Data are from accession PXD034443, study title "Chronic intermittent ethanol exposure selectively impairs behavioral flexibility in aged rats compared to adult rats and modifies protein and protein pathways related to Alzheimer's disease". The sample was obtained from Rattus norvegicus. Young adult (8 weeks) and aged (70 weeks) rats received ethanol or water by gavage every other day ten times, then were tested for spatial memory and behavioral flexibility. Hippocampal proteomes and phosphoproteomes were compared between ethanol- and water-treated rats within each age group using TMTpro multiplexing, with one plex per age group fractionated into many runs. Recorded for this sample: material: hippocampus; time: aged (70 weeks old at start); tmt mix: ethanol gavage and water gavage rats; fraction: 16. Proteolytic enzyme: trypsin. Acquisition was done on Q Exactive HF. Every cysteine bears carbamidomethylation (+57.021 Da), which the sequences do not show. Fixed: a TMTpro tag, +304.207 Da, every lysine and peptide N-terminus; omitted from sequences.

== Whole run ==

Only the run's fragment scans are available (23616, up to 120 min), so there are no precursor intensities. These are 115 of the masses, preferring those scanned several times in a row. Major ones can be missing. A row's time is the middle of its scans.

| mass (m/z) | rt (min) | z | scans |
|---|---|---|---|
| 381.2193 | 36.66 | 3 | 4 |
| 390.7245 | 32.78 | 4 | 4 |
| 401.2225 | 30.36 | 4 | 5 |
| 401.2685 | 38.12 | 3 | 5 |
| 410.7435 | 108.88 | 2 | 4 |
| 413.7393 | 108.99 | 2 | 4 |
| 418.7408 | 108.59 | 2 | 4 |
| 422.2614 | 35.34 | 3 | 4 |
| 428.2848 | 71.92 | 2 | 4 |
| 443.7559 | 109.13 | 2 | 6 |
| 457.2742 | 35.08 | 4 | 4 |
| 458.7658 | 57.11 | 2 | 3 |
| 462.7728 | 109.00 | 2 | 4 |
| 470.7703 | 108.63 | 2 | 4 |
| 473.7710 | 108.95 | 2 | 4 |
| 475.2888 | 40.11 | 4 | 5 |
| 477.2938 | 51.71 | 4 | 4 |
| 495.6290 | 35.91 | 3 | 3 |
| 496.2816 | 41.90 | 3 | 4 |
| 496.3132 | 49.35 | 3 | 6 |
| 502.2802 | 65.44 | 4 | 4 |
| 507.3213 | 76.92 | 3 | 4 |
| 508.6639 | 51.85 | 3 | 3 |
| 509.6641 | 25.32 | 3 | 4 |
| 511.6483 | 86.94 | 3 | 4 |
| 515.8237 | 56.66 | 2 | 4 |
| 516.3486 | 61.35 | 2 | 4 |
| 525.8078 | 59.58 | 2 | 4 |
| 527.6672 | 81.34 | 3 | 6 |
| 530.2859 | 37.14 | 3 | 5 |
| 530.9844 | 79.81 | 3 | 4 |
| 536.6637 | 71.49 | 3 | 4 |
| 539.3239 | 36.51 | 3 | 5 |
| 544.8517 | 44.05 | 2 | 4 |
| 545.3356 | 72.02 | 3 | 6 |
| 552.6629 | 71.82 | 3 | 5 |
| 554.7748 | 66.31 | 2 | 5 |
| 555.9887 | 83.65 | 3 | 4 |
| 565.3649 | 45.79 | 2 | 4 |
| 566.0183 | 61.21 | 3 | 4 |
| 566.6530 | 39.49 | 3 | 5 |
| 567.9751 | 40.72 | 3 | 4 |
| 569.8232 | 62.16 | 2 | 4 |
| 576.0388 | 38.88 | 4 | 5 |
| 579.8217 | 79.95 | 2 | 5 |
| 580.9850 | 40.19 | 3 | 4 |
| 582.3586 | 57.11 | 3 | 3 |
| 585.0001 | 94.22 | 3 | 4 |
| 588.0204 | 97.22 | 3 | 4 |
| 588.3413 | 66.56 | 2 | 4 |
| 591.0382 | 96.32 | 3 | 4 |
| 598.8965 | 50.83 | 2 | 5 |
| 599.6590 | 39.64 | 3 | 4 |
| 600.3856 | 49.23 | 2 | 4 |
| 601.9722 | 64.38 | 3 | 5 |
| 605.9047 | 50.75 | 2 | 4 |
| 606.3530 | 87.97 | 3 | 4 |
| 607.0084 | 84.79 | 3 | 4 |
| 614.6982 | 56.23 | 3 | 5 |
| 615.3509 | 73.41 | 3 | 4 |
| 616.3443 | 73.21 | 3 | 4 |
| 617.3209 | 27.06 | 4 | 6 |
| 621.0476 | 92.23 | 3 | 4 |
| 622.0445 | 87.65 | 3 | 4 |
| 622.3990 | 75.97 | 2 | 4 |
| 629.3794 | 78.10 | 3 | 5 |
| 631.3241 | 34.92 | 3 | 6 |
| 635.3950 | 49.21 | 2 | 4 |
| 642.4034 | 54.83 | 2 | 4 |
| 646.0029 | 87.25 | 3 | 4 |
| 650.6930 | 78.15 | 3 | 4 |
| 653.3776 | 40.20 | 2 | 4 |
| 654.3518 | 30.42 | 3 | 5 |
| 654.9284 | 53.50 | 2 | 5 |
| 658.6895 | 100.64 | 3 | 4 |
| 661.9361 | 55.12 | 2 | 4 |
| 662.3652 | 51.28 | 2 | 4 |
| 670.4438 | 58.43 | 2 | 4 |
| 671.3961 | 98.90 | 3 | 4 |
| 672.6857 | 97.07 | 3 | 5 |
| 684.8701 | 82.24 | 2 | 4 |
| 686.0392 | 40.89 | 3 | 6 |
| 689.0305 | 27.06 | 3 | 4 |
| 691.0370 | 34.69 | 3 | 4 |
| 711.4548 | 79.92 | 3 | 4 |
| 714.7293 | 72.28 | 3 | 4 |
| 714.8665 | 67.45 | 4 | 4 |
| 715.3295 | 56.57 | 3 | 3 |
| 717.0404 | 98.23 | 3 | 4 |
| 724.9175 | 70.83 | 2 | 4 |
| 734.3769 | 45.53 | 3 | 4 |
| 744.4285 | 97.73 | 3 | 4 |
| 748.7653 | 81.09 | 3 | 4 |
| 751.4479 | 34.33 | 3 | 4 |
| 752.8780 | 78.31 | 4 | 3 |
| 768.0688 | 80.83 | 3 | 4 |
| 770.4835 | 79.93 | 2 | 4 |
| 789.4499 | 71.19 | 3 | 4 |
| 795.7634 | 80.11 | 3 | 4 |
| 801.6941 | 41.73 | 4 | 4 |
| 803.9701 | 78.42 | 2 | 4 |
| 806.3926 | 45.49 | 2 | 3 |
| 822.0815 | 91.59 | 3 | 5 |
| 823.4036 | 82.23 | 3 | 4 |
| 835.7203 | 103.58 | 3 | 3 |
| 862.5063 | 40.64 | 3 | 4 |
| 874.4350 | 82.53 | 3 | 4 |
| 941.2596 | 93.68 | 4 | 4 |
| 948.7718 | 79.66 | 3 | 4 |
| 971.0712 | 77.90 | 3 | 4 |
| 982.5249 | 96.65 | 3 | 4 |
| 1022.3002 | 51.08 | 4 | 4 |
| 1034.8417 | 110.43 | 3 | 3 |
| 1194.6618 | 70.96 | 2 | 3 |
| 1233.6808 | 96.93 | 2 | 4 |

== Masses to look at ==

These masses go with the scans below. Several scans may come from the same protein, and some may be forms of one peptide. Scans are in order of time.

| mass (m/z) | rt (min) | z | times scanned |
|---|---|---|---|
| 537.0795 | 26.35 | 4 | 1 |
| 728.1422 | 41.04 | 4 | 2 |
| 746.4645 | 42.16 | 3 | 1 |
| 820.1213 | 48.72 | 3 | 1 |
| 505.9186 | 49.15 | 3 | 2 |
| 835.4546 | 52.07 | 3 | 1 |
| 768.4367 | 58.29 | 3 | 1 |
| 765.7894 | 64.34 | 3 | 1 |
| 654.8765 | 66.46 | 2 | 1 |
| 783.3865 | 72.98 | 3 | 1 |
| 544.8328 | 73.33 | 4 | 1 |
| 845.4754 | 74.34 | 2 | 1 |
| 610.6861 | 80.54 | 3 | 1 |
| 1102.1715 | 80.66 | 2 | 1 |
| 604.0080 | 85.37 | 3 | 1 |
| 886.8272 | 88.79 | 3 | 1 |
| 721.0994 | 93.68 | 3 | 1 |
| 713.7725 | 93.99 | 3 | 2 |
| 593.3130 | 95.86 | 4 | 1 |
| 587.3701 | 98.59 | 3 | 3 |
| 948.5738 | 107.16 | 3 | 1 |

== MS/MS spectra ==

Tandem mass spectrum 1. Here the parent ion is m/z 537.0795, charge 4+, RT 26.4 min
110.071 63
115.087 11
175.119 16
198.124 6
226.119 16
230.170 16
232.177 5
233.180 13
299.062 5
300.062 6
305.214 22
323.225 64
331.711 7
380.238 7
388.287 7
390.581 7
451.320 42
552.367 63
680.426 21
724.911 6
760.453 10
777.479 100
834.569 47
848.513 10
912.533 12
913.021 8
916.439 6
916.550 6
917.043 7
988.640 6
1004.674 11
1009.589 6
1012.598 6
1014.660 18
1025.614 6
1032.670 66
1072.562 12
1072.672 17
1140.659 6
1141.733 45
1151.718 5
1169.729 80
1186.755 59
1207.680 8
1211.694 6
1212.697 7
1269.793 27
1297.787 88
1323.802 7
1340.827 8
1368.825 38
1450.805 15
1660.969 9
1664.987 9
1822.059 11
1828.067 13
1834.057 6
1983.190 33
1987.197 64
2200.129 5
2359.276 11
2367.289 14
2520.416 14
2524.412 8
Proposed peptide: PKPTHQAPQTK
Confidence in the match: confident, 99%
Other candidates: none
Protein: Anthrax toxin receptor (Antxr2, A0A8I5ZVI5)
Marked peaks:
imm(H)	110.071
internal PQ-CO	198.124
internal PQ	226.119
intact tag	305.214
y3-H2O^2	331.711
y4-H2O^2	380.238
b5^3	390.581
y1	451.320
y2	552.367
y3	680.426
y4-NH3	760.453
y4	777.479
b2	834.569
y5	848.513
a4	1004.674
b4-H2O	1014.660
b4	1032.670
a5	1141.733
b5-H2O	1151.718
b5	1169.729
a6	1269.793
b6	1297.787
a7	1340.827
b7	1368.825

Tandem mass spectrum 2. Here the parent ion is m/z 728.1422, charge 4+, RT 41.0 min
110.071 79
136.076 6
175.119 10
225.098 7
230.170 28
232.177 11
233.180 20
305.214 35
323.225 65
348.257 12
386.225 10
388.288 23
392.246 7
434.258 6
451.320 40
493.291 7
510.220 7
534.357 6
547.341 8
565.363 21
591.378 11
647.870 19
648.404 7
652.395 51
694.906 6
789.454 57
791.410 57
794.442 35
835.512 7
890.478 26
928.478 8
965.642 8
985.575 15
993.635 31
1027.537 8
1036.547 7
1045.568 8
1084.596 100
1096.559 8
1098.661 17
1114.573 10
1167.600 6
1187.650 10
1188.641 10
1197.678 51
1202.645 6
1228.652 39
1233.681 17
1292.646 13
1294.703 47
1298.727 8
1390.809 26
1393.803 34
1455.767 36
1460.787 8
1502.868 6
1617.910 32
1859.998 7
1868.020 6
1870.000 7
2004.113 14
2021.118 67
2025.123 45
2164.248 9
Proposed peptide: ELEDVHSAKPPEADANM[Oxidation]K
Confidence in the match: fairly confident, 90%
Other candidates: none
Protein: Elongator complex protein 4 (Elp4, F1M086)
Marked peaks:
imm(H)	110.071
intact tag	305.214
b1	434.258
y1	451.320
internal PPEAD	510.220
y2-CH4SO	534.357
b2	547.341
internal SAK	591.378
y3-CH4SO	648.404
b4	791.410
b5	890.478
b6	1027.537
b7-H2O	1096.559
b7	1114.573
b8-H2O	1167.600
y9-CH4SO	1228.652
y9	1292.646
b9	1617.910

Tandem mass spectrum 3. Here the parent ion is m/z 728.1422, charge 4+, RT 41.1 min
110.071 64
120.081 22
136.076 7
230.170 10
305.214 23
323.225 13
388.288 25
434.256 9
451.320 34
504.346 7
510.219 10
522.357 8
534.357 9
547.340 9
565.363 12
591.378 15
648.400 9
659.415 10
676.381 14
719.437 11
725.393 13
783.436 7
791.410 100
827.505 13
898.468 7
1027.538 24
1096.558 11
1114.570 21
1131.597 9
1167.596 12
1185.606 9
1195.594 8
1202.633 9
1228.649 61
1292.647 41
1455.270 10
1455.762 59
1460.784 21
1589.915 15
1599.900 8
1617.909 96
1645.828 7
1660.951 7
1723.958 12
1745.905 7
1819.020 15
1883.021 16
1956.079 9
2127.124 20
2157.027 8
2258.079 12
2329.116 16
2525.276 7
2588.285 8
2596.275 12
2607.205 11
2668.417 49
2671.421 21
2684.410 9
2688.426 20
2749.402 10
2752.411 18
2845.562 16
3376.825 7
Same precursor as scan 2 and at about the same time. Recurring here: that scan's b1, b2, b4, b6, b7, b9, y1 and y9.
Proposed peptide: ELEDVHSAKPPEADANM[Oxidation]K
Confidence in the match: confident, 98%
Other candidates: none
Protein: Elongator complex protein 4 (Elp4, F1M086)
Marked peaks:
imm(H)	110.071
intact tag	305.214
b1	434.256
y1	451.320
internal AK	504.346
internal PPEAD	510.219
y2-CH4SO	534.357
b2	547.340
internal SAK	591.378
y3-CH4SO	648.400
b3	676.381
y4-CH4SO	719.437
y4	783.436
b4	791.410
y5	898.468
b6	1027.538
b7-H2O	1096.558
b7	1114.570
y8-CH4SO	1131.597
b8-H2O	1167.596
b8	1185.606
y8	1195.594
y9-CH4SO	1228.649
y9	1292.647
parent^2	1455.270
a9	1589.915
b9-H2O	1599.900
b9	1617.909
y10-CH4SO	1660.951
y12-CH4SO	1819.020
y12	1883.021
y13-CH4SO	1956.079
b14	2127.124

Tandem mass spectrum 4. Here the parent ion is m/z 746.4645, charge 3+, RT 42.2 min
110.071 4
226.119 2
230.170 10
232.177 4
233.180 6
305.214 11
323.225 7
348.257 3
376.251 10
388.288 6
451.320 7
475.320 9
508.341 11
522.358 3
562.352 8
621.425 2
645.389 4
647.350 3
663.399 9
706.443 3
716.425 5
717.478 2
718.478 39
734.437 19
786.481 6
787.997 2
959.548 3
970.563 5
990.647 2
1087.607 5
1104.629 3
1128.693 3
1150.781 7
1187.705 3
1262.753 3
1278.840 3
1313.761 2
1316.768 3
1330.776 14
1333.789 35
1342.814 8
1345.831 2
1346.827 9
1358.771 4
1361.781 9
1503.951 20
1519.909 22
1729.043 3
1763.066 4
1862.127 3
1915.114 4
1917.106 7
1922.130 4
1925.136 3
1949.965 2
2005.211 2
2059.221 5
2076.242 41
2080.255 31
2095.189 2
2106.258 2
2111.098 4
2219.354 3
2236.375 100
Proposed peptide: no confident match

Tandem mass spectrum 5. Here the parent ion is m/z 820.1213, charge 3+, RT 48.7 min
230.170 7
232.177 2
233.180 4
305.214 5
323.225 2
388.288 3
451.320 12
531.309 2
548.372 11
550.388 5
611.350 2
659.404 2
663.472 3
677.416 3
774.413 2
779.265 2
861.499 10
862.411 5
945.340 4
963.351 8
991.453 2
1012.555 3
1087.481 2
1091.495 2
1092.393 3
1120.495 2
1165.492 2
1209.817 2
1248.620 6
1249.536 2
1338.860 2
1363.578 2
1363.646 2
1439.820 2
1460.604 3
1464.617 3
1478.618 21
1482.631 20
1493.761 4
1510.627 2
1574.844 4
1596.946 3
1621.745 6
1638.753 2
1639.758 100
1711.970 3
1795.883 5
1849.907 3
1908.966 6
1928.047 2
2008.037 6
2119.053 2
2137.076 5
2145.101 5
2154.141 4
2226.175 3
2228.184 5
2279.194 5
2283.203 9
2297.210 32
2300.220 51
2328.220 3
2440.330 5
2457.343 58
Proposed peptide: PETDDEEENKLVK
Confidence in the match: fairly confident, 90%
Other candidates: none
Protein: Septin-7 (Septin7, Q9WVC0)
Marked peaks:
intact tag	305.214
y1	451.320
b2	531.309
y2	550.388
y3	663.472
b5	862.411
b6	991.453
b7	1120.495
y5	1209.817
b8	1249.536
y6	1338.860
b9	1363.578
y8	1596.946
y9	1711.970
b10	1795.883
b11	1908.966
y11	1928.047
b12	2008.037

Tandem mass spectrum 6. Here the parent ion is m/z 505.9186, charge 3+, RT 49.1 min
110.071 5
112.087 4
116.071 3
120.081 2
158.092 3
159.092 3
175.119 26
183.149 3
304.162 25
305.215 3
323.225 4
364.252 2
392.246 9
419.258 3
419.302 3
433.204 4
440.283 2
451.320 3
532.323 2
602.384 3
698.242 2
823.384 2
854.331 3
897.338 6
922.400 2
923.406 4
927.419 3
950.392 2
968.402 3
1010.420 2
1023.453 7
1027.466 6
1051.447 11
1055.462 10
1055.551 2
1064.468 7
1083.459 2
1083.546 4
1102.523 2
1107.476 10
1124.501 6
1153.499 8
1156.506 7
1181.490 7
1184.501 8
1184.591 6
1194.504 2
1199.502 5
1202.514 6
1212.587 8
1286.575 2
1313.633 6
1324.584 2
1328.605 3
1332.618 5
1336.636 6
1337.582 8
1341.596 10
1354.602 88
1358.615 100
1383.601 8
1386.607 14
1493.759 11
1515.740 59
Proposed peptide: SPLAQMEEER plus a sodium ion in place of a proton (+21.982 Da), site not determined
Confidence in the match: fairly confident, 90%
Other candidates: none
Protein: Septin-7 (Septin7, Q9WVC0)
Marked peaks:
imm(R-NH3)	112.087
y1-NH3	158.092
y1	175.119
y2	304.162
intact tag	305.215
a1	364.252
b1	392.246
y3	433.204
b3	602.384
y5-NH3	698.242
y7-NH3	897.338
y8-NH3	1010.420
a7	1055.551
b7	1083.546
y9-NH3	1107.476
y9	1124.501
a8	1184.591
b8	1212.587
parent	1515.740

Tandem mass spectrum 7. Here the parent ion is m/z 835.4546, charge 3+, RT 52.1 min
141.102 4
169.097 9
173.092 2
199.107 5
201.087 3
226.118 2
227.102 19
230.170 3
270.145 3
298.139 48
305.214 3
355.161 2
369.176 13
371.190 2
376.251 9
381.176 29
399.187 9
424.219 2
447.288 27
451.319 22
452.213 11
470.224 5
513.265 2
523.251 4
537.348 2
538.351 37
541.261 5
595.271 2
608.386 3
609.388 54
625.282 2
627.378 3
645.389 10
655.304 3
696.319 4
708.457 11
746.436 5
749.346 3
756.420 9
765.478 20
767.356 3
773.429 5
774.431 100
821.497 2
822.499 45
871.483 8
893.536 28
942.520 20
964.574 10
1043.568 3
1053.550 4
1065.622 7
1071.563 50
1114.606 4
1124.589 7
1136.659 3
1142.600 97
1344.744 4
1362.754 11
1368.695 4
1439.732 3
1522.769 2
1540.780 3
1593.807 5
Proposed peptide: AAPTEPAEAPEATAAGGVASK
Confidence in the match: confident, 99%
Other candidates: none
Protein: Triokinase/FMN cyclase (Tkfc, Q4KLZ6)
Marked peaks:
internal AP-CO	141.102
internal AP	169.097
internal AT	173.092
internal PT	199.107
internal AE	201.087
internal EP	227.102
internal APT	270.145
internal EPA	298.139
intact tag	305.214
internal PAEA	369.176
b1	376.251
internal APTE	399.187
b2	447.288
y1	451.319
internal PEATA	470.224
y2	538.351
internal PEATAA	541.261
internal PAEAPE	595.271
y3	609.388
internal PTEPAE	625.282
b4-H2O	627.378
b4	645.389
y4	708.457
a5	746.436
b5-H2O	756.420
y5	765.478
b5	774.431
y6	822.499
b6	871.483
y7	893.536
b7	942.520
y8	964.574
a8	1043.568
b8-H2O	1053.550
y9	1065.622
b8	1071.563
a9	1114.606
b9-H2O	1124.589
y10	1136.659
b9	1142.600
y12-H2O	1344.744
y12	1362.754
b11	1368.695
b12	1439.732
b13-H2O	1522.769
b13	1540.780
b14-H2O	1593.807

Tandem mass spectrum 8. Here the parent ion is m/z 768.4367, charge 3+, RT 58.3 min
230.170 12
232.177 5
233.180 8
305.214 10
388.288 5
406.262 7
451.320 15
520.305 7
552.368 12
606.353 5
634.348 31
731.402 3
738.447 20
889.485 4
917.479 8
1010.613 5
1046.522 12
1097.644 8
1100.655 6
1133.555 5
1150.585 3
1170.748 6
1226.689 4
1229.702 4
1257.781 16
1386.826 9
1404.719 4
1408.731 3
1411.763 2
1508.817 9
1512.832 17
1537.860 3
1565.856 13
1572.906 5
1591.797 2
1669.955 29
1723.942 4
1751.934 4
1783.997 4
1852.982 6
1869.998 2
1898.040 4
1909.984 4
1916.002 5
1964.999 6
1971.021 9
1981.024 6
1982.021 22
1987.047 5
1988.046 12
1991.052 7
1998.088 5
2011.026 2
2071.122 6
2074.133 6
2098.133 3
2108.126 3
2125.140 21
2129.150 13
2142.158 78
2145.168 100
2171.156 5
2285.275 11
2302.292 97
Proposed peptide: TNNPWESKWTK
Confidence in the match: confident, 99%
Other candidates: none
Protein: ATP synthase F(0) complex subunit 8 (Mt-atp8, P11608)
Marked peaks:
intact tag	305.214
b1	406.262
y1	451.320
b2	520.305
y2	552.368
a3	606.353
b3	634.348
b4	731.402
y3	738.447
a5	889.485
b5	917.479
b6	1046.522
b7	1133.555
y4	1170.748
y5	1257.781
y6	1386.826
a8	1537.860
b8	1565.856
y7	1572.906
y8	1669.955
a9	1723.942
b9	1751.934
y9	1783.997
b10	1852.982
y10	1898.040

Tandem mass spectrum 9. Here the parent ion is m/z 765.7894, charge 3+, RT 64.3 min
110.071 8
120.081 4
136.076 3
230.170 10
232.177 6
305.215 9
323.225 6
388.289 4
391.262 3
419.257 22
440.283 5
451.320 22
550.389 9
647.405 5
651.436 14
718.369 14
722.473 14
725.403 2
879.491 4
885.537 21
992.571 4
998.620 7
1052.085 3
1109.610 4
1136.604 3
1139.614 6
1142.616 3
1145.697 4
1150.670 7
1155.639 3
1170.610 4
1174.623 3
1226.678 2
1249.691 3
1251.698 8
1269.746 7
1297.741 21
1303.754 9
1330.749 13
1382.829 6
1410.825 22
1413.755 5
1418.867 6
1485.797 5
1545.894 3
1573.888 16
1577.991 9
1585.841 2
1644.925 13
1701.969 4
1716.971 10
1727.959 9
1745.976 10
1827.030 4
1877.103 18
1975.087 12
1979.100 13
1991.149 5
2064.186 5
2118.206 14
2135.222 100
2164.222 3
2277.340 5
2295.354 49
Proposed peptide: NPSDKFIYATVK
Confidence in the match: confident, 99%
Other candidates: none
Protein: Glutamate receptor ionotropic, NMDA 1 (Grin1, P35439)
Marked peaks:
imm(F)	120.081
imm(Y)	136.076
intact tag	305.215
a1	391.262
b1	419.257
y1	451.320
y2	550.389
y3	651.436
b4	718.369
y4	722.473
internal PSDKF	879.491
y5	885.537
internal PSDKFI	992.571
y6	998.620
y7	1145.697
b5	1150.670
a6	1269.746
b6	1297.741
a7	1382.829
b7	1410.825
a8	1545.894
b8	1573.888
y8	1577.991
b9	1644.925
b10-H2O	1727.959
b10	1745.976
b11-H2O	1827.030
y11	1877.103
parent	2295.354

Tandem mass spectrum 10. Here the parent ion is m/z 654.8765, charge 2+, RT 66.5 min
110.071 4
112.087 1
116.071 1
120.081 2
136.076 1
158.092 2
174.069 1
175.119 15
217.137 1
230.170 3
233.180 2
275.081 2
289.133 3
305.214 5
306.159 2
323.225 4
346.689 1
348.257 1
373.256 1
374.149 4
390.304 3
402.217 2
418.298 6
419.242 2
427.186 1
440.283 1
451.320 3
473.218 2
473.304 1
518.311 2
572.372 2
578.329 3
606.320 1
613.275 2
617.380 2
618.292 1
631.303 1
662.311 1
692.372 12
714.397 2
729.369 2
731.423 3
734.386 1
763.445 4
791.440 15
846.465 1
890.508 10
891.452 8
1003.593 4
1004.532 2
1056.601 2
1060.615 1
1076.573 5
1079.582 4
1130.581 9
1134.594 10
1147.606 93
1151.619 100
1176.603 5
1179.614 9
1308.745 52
Proposed peptide: ICNVVLMR
Confidence in the match: confident, 99%
Other candidates: none
Protein: Sideroflexin-5 (Sfxn5, Q8CFD0)
Marked peaks:
imm(R-NH3)	112.087
y1-NH3	158.092
y1	175.119
y2-NH3	289.133
intact tag	305.214
y2	306.159
internal CNV	374.149
a1	390.304
y3-NH3	402.217
b1	418.298
y3	419.242
internal CNVV	473.218
y4	518.311
b2	578.329
y5	617.380
b3	692.372
y6-NH3	714.397
y6	731.423
a4	763.445
b4	791.440
b5	890.508
y7	891.452
b6	1003.593
parent	1308.745

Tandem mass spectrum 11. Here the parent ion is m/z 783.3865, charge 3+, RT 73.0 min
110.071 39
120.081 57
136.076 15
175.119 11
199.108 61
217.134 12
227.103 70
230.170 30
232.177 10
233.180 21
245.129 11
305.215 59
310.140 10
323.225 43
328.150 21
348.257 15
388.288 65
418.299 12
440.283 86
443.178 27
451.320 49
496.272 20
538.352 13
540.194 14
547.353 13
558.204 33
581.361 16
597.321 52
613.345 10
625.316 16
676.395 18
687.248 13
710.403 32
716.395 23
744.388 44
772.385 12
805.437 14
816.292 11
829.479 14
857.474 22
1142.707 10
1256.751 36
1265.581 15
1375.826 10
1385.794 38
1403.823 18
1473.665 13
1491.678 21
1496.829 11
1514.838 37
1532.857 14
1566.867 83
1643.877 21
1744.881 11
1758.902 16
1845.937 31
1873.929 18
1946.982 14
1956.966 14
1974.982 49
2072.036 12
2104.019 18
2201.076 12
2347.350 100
Proposed peptide: IYEFPETDDEEE[Dehydrated]NK
Confidence in the match: tentative, 45%
Other candidates: IYEFPETDDEE[Dehydrated]ENK (doubtful, 5%)
The fragments leave the site open.
Protein: Septin-7 (Septin7, Q9WVC0), if the peptide is right
Marked peaks under the best match:
imm(F)	120.081
imm(Y)	136.076
intact tag	305.215
b1	418.299
y1	451.320
y2-H2O	547.353
b2	581.361
y3	676.395
b3	710.403
y4	805.437
a4	829.479
b4	857.474
y8	1265.581
y10-H2O	1473.665
y10	1491.678

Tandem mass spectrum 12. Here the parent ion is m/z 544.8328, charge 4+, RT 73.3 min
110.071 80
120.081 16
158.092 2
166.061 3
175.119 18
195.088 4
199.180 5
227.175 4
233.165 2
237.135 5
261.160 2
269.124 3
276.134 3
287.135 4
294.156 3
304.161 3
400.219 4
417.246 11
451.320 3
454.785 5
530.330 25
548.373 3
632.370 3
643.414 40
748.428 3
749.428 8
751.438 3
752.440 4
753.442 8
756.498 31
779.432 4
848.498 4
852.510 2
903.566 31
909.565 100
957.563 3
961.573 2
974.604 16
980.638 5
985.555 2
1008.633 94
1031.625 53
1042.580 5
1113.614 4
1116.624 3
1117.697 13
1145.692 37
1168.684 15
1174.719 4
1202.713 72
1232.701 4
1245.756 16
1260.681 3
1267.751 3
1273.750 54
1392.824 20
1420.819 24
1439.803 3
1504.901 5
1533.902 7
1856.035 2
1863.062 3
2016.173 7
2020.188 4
Proposed peptide: KGDVHGAFLLLLER
Confidence in the match: confident, 99%
Other candidates: none
Protein: VPS8 subunit of CORVET complex (Vps8, A0A8I5XWN5)
Marked peaks:
imm(H)	110.071
imm(F)	120.081
y1-NH3	158.092
y1	175.119
internal HG	195.088
internal LL-CO	199.180
internal LL	227.175
internal FL-CO	233.165
internal VH	237.135
internal FL	261.160
internal GAF	276.134
y2-NH3	287.135
internal VHG	294.156
y2	304.161
y3-NH3	400.219
y3	417.246
y4	530.330
y5	643.414
y6	756.498
y7	903.566
b3	909.565
y8	974.604
a4	980.638
b4	1008.633
y9	1031.625
a5	1117.697
b5	1145.692
y10	1168.684
a6	1174.719
b6	1202.713
a7	1245.756
y11	1267.751
b7	1273.750
a8	1392.824
b8	1420.819
y13	1439.803
b9	1533.902

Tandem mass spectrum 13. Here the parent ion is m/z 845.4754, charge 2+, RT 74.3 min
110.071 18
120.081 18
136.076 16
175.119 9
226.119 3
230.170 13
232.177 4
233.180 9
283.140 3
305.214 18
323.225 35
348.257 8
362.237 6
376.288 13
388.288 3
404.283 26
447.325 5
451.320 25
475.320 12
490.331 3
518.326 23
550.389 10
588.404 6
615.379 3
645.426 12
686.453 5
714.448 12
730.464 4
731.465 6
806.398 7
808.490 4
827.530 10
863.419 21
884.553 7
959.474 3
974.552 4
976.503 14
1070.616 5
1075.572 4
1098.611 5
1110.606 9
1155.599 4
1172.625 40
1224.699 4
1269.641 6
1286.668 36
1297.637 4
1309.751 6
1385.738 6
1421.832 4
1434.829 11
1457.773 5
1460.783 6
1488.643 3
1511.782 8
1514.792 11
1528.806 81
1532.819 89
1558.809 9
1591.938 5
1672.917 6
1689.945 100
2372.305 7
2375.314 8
Proposed peptide: VNPVLGPQMFQR
Confidence in the match: confident, 99%
Other candidates: none
Protein: Importin N-terminal domain-containing protein (ENSRNOG00000062438, A0A8I6APG6)
Marked peaks:
imm(F)	120.081
y1	175.119
internal GPQ	283.140
intact tag	305.214
a1	376.288
b1	404.283
a2	490.331
b2	518.326
b3	615.379
a4	686.453
b4	714.448
y6	806.398
b5	827.530
y7	863.419
b6	884.553
y8-NH3	959.474
y8	976.503
y9	1075.572
y10-NH3	1155.599
y10	1172.625
y11-NH3	1269.641
y11	1286.668
parent	1689.945

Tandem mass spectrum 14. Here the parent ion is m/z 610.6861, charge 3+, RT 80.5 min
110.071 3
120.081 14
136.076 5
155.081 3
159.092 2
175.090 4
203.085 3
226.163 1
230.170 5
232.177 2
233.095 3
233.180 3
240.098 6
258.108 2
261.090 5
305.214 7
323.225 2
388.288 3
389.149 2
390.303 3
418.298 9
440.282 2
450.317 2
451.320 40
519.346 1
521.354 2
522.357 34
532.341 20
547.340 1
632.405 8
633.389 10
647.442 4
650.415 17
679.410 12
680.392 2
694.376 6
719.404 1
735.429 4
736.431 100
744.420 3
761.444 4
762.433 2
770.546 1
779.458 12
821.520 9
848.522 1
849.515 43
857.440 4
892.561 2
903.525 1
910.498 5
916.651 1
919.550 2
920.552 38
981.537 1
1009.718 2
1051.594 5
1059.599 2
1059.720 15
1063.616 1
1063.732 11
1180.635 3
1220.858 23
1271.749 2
Proposed peptide: LNFGLAMEQAK
Confidence in the match: confident, 99%
Other candidates: none
Protein: Triokinase/FMN cyclase (Tkfc, Q4KLZ6)
Marked peaks:
imm(F)	120.081
internal AM-CO	175.090
internal AM	203.085
y1^2	226.163
internal ME-CO	233.095
internal EQ-H2O	240.098
internal EQ	258.108
internal ME	261.090
intact tag	305.214
internal MEQ	389.149
a1	390.303
b1	418.298
y1	451.320
y2	522.357
b2	532.341
y3-H2O	632.405
y3-NH3	633.389
y3	650.415
b3	679.410
b4-NH3	719.404
b4	736.431
y4-H2O	761.444
y4-NH3	762.433
y4	779.458
a5	821.520
b5	849.515
a6	892.561
b6-NH3	903.525
y5	910.498
b6	920.552
y6	981.537
b7	1051.594
b8	1180.635

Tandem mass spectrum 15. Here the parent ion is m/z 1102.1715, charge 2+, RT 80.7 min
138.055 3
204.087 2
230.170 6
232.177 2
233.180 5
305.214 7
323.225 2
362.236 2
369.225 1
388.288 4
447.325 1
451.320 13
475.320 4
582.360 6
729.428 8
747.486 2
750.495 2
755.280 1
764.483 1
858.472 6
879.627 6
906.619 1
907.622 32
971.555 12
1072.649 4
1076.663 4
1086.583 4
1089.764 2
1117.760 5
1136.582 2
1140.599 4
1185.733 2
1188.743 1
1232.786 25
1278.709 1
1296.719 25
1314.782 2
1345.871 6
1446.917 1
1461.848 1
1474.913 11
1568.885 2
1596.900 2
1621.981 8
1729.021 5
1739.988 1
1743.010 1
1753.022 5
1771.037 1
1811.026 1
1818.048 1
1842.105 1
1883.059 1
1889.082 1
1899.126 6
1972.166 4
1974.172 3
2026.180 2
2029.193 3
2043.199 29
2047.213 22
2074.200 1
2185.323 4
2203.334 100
Proposed peptide: GLKPLDIEFMK
Confidence in the match: confident, 99%
Other candidates: none
Protein: Septin-7 (Septin7, Q9WVC0)
Marked peaks:
intact tag	305.214
b1	362.236
a2	447.325
y1	451.320
b2	475.320
y2	582.360
y3	729.428
y4	858.472
a3	879.627
b3	907.622
y5	971.555
y6	1086.583
a5	1089.764
b5	1117.760
b6	1232.786
y8-H2O	1278.709
y8	1296.719
b7	1345.871
a8	1446.917
b8	1474.913
b9	1621.981
y9	1729.021
b10	1753.022
y10	1842.105
parent	2203.334

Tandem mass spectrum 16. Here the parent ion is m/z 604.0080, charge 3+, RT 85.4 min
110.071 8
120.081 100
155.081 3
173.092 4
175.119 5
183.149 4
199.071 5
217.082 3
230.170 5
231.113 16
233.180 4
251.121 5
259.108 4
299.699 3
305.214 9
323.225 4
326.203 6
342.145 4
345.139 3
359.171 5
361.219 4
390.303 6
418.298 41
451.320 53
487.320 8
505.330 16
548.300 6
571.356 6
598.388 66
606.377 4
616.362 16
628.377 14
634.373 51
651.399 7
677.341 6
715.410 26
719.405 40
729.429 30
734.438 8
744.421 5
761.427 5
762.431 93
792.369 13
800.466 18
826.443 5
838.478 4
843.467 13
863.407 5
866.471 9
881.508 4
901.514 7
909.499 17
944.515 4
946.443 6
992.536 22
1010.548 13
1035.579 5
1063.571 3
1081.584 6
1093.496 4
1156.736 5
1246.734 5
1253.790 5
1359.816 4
Proposed peptide: not identified

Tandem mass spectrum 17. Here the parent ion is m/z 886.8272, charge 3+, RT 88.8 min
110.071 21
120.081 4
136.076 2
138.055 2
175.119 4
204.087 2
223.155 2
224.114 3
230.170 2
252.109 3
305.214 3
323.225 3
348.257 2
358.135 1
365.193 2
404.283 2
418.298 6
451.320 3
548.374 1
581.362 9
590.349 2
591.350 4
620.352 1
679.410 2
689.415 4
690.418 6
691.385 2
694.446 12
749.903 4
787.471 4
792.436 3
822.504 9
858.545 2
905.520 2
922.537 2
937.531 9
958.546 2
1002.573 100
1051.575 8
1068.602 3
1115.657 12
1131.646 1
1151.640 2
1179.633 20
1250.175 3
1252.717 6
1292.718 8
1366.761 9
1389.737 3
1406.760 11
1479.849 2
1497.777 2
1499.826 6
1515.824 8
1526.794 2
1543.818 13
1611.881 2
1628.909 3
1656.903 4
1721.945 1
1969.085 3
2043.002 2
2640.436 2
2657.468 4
Proposed peptide: LYLQDNQINHIPLTAFANLR
Confidence in the match: confident, 99%
Other candidates: none
Protein: Leucine-rich repeat transmembrane protein FLRT2 (Flrt2, D3ZTV3)
Marked peaks:
imm(H)	110.071
imm(F)	120.081
imm(Y)	136.076
y1	175.119
internal NH-CO	224.114
internal NH	252.109
intact tag	305.214
internal QDN	358.135
internal INH	365.193
b1	418.298
b2	581.362
y5	620.352
y6	691.385
b3	694.446
y7	792.436
b4	822.504
y8	905.520
b5	937.531
y9	1002.573
b6	1051.575
y10	1115.657
a7	1151.640
b7	1179.633
y11	1252.717
b8	1292.718
y12	1366.761
b9-NH3	1389.737
b9	1406.760
y13	1479.849
a10	1515.824
b10-NH3	1526.794
b10	1543.818
a11	1628.909
b11	1656.903
y15	1721.945

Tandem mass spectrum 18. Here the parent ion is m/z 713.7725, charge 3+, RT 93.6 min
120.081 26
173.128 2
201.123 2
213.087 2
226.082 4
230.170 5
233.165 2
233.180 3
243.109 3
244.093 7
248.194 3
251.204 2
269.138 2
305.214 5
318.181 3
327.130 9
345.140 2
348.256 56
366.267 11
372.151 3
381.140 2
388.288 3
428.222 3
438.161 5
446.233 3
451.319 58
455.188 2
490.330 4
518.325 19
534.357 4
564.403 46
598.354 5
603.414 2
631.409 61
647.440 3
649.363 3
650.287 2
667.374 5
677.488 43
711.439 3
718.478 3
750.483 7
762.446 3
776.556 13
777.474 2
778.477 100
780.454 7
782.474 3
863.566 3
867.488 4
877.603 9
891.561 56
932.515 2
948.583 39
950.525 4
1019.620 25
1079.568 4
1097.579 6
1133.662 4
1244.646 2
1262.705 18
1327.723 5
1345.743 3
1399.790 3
Proposed peptide: GGVLFIGANETVLLK
Confidence in the match: confident, 99%
Other candidates: none
Protein: Mannose-6-phosphate isomerase (Mpi, Q68FX1)
Marked peaks:
imm(F)	120.081
internal TV-CO	173.128
internal TV	201.123
internal NE-H2O	226.082
internal GAN	243.109
internal NE	244.093
intact tag	305.214
internal FIG	318.181
internal NET-H2O	327.130
internal NET	345.140
internal GANE	372.151
y1	451.319
a3	490.330
b3	518.325
y2	564.403
a4	603.414
b4	631.409
y3	677.488
a5	750.483
y4	776.556
b5	778.477
a6	863.566
y5	877.603
b6	891.561
b7	948.583
b8	1019.620
b9	1133.662
b10	1262.705
b11-H2O	1345.743

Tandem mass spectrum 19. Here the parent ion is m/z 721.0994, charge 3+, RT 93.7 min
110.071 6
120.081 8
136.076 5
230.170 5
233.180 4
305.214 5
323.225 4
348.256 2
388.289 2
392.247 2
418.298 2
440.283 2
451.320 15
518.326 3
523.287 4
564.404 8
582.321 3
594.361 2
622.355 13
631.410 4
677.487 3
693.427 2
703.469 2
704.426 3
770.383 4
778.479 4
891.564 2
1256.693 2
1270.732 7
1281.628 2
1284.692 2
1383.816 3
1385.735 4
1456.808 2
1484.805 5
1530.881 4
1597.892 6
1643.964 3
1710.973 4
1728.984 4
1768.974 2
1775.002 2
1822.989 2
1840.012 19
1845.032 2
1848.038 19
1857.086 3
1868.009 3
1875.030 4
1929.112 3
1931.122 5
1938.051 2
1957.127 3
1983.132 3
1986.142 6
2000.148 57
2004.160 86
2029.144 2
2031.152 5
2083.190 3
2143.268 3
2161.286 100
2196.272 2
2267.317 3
Compared with scan 18, this peptide measures about 21.98 Da heavier. The peaks in common include that scan's b3, b4, b5, b6, y1, y2 and y3. Shifted by that mass: scan 18's b10 to 1284.692.
Proposed peptide: GGVLFIGANETVLLK + a sodium ion in place of a proton (+21.982 Da) (site open)
Confidence in the match: fairly confident, 90%
Other candidates: none
Protein: Mannose-6-phosphate isomerase (Mpi, Q68FX1)
Marked peaks:
imm(F)	120.081
intact tag	305.214
y1	451.320
b3	518.326
y2	564.404
b4	631.410
y3	677.487
b5	778.479
b6	891.564
a10	1256.693
y9	1270.732
b10	1284.692
y10	1383.816
b11	1385.735
a12	1456.808
b12	1484.805
y11	1530.881
b13	1597.892
y12	1643.964
b14	1710.973
parent	2161.286

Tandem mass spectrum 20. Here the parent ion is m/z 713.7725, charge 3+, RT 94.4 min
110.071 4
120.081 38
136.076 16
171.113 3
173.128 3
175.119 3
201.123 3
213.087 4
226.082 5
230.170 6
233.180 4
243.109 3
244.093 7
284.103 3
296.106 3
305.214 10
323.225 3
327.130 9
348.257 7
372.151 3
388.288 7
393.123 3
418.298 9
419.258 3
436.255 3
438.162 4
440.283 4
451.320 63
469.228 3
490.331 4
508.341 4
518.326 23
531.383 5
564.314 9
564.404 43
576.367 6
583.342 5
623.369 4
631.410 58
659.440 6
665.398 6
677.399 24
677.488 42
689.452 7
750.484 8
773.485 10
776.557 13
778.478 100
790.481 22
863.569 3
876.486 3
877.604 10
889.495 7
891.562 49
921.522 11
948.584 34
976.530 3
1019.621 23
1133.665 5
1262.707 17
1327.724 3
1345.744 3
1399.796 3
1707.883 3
The same precursor as scan 18. Shared peaks include scan 18's b8, b9, b10, y1, y2, y3, y4 and y5.
Proposed peptide: GGVLFIGANETVLLK
Confidence in the match: confident, 99%
Other candidates: none
Protein: Mannose-6-phosphate isomerase (Mpi, Q68FX1)
Marked peaks:
imm(F)	120.081
internal IG	171.113
internal TV-CO	173.128
internal TV	201.123
internal NE-H2O	226.082
internal GAN	243.109
internal NE	244.093
intact tag	305.214
internal GANE	372.151
b2	419.258
y1	451.320
a3	490.331
b3	518.326
y2	564.404
b4	631.410
y3	677.488
a5	750.484
y4	776.557
b5	778.478
a6	863.569
y5	877.604
b6	891.562
b7	948.584
b8	1019.621
b9	1133.665
b10	1262.707
b11-H2O	1345.744

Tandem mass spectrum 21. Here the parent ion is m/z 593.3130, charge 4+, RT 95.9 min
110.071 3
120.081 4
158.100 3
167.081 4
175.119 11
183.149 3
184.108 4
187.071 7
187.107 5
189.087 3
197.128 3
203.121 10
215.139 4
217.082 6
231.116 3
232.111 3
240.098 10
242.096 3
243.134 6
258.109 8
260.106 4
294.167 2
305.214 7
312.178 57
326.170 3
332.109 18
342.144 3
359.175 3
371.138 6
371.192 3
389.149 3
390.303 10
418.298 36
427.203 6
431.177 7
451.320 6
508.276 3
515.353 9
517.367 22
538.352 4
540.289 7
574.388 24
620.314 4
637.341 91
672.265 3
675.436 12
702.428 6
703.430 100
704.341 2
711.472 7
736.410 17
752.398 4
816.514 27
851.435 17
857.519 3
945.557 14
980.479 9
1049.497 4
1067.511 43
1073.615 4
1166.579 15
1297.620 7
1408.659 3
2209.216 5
Proposed peptide: IVGELEQMVSEDVPLDHR
Confidence in the match: confident, 99%
Other candidates: none
Protein: Vigilin (Hdlbp, Q9Z1A6)
Marked peaks:
imm(H)	110.071
y1	175.119
internal GE	187.071
internal VS	187.107
internal SE-CO	189.087
internal VP	197.128
internal MV-CO	203.121
internal EL-CO	215.139
internal SE	217.082
internal MV	231.116
internal QM-CO	232.111
internal EQ-H2O	240.098
internal EL	243.134
internal EQ	258.109
internal QM	260.106
y2-H2O	294.167
intact tag	305.214
y2	312.178
internal PLD	326.170
internal SED	332.109
internal QMV	359.175
internal EQM-H2O	371.138
internal LEQ	371.192
internal EQM	389.149
a1	390.303
b1	418.298
y3	427.203
internal VSED	431.177
b2	517.367
y4	540.289
b3	574.388
y5-NH3	620.314
y5	637.341
a4	675.436
b4	703.430
y12-H2O^2	704.341
y6	736.410
b5	816.514
y7	851.435
b6	945.557
y8	980.479
y9-H2O	1049.497
y9	1067.511
b7	1073.615
y10	1166.579
y11	1297.620
y12-NH3	1408.659

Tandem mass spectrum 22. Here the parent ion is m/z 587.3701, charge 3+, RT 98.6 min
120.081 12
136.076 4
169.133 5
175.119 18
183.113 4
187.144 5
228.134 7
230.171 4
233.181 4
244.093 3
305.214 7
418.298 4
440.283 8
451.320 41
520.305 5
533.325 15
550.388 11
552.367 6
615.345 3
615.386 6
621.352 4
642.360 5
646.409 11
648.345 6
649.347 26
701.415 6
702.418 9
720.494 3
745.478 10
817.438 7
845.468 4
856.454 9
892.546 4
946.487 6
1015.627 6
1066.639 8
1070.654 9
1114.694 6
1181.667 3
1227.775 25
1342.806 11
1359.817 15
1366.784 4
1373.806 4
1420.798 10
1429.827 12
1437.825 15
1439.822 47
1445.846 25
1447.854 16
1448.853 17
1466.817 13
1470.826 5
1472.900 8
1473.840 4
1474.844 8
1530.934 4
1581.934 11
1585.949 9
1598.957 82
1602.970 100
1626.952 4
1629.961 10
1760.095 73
Proposed peptide: no confident match

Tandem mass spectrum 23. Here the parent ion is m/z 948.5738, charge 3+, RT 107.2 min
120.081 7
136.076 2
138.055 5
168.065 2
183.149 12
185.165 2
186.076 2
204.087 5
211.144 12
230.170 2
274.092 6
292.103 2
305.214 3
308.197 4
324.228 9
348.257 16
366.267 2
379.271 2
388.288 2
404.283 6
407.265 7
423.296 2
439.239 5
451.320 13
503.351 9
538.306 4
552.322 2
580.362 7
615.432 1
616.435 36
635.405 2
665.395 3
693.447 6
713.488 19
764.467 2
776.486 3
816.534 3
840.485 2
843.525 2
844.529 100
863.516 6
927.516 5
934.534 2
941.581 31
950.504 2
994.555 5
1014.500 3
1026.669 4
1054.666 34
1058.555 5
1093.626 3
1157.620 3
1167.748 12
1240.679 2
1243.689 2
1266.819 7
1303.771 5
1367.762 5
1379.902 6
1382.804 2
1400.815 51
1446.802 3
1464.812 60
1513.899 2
Proposed peptide: VVLPMPILVLPPIVMSM[Oxidation]LEK
Confidence in the match: confident, 99%
Other candidates: none
Protein: Sideroflexin-5 (Sfxn5, Q8CFD0)
Marked peaks:
internal LP-CO	183.149
internal LP	211.144
intact tag	305.214
internal LPP	308.197
internal PIL	324.228
b1	404.283
internal VLPP	407.265
internal PILV	423.296
internal LPMP	439.239
y1	451.320
b2	503.351
internal PPIVM	538.306
internal PMPIL	552.322
y2	580.362
b3	616.435
y3	693.447
b4	713.488
y4-CH4SO	776.486
a5	816.534
y4	840.485
b5	844.529
y5-CH4SO	863.516
y5	927.516
b6	941.581
y6-CH4SO	994.555
a7	1026.669
b7	1054.666
y6	1058.555
y7-CH4SO	1093.626
y7	1157.620
b8	1167.748
b9	1266.819
y9	1367.762
b10	1379.902
y10-CH4SO	1400.815
y10-H2O	1446.802
y10	1464.812
y11-CH4SO	1513.899

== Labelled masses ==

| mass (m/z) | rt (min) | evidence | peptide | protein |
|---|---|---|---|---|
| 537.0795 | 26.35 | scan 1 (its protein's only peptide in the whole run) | PKPTHQAPQTK | Antxr2 (rests on one peptide) |
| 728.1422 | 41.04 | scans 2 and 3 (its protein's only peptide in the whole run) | ELEDVHSAKPPEADANM[Oxidation]K | Elp4 (rests on one peptide) |
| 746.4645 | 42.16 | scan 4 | unknown | - |
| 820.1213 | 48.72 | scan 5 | PETDDEEENKLVK | Septin7 |
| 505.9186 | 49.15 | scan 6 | SPLAQMEEER and a sodium ion in place of a proton (+21.982 Da), position not fixed by the fragments | Septin7 |
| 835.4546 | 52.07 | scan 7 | AAPTEPAEAPEATAAGGVASK | Tkfc |
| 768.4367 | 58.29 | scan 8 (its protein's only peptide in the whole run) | TNNPWESKWTK | Mt-atp8 (rests on one peptide) |
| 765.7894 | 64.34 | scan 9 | NPSDKFIYATVK | Grin1 |
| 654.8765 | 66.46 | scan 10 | ICNVVLMR | Sfxn5 |
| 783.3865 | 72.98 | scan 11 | IYEFPETDDEEE[Dehydrated]NK (only a guess) | Septin7, if the peptide is right |
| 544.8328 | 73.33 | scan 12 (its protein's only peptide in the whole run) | KGDVHGAFLLLLER | Vps8 (rests on one peptide) |
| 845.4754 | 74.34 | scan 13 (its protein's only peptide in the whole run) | VNPVLGPQMFQR | Importin N-terminal domain-containing protein (A0A8I6APG6) (rests on one peptide) |
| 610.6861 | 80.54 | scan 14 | LNFGLAMEQAK | Tkfc |
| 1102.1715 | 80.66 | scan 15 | GLKPLDIEFMK | Septin7 |
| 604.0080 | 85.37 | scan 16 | unknown | - |
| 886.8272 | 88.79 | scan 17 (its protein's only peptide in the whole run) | LYLQDNQINHIPLTAFANLR | Flrt2 (rests on one peptide) |
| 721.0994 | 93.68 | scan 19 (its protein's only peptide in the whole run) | GGVLFIGANETVLLK + a sodium ion in place of a proton (+21.982 Da) (site open) | Mpi (rests on one peptide) |
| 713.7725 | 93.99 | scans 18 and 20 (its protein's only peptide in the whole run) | GGVLFIGANETVLLK | Mpi (rests on one peptide) |
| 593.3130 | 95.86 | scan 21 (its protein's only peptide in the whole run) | IVGELEQMVSEDVPLDHR | Hdlbp (rests on one peptide) |
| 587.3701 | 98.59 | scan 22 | unknown | - |
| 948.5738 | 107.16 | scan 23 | VVLPMPILVLPPIVMSM[Oxidation]LEK | Sfxn5 |

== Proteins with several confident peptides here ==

- Scans 5, 6 and 15: 3 peptides of Septin-7 (Septin7, Q9WVC0). These scans cover residues 170-180, 225-237 and 333-342 of its 436 residues. Scan 11 may belong here too.
- Scans 7 and 14: 2 peptides of Triokinase/FMN cyclase (Tkfc, Q4KLZ6). These scans cover residues 116-126 and 352-372 of its 578 residues.
- Scans 10 and 23: 2 peptides of Sideroflexin-5 (Sfxn5, Q8CFD0). These scans cover residues 215-222 and 259-278 of its 342 residues.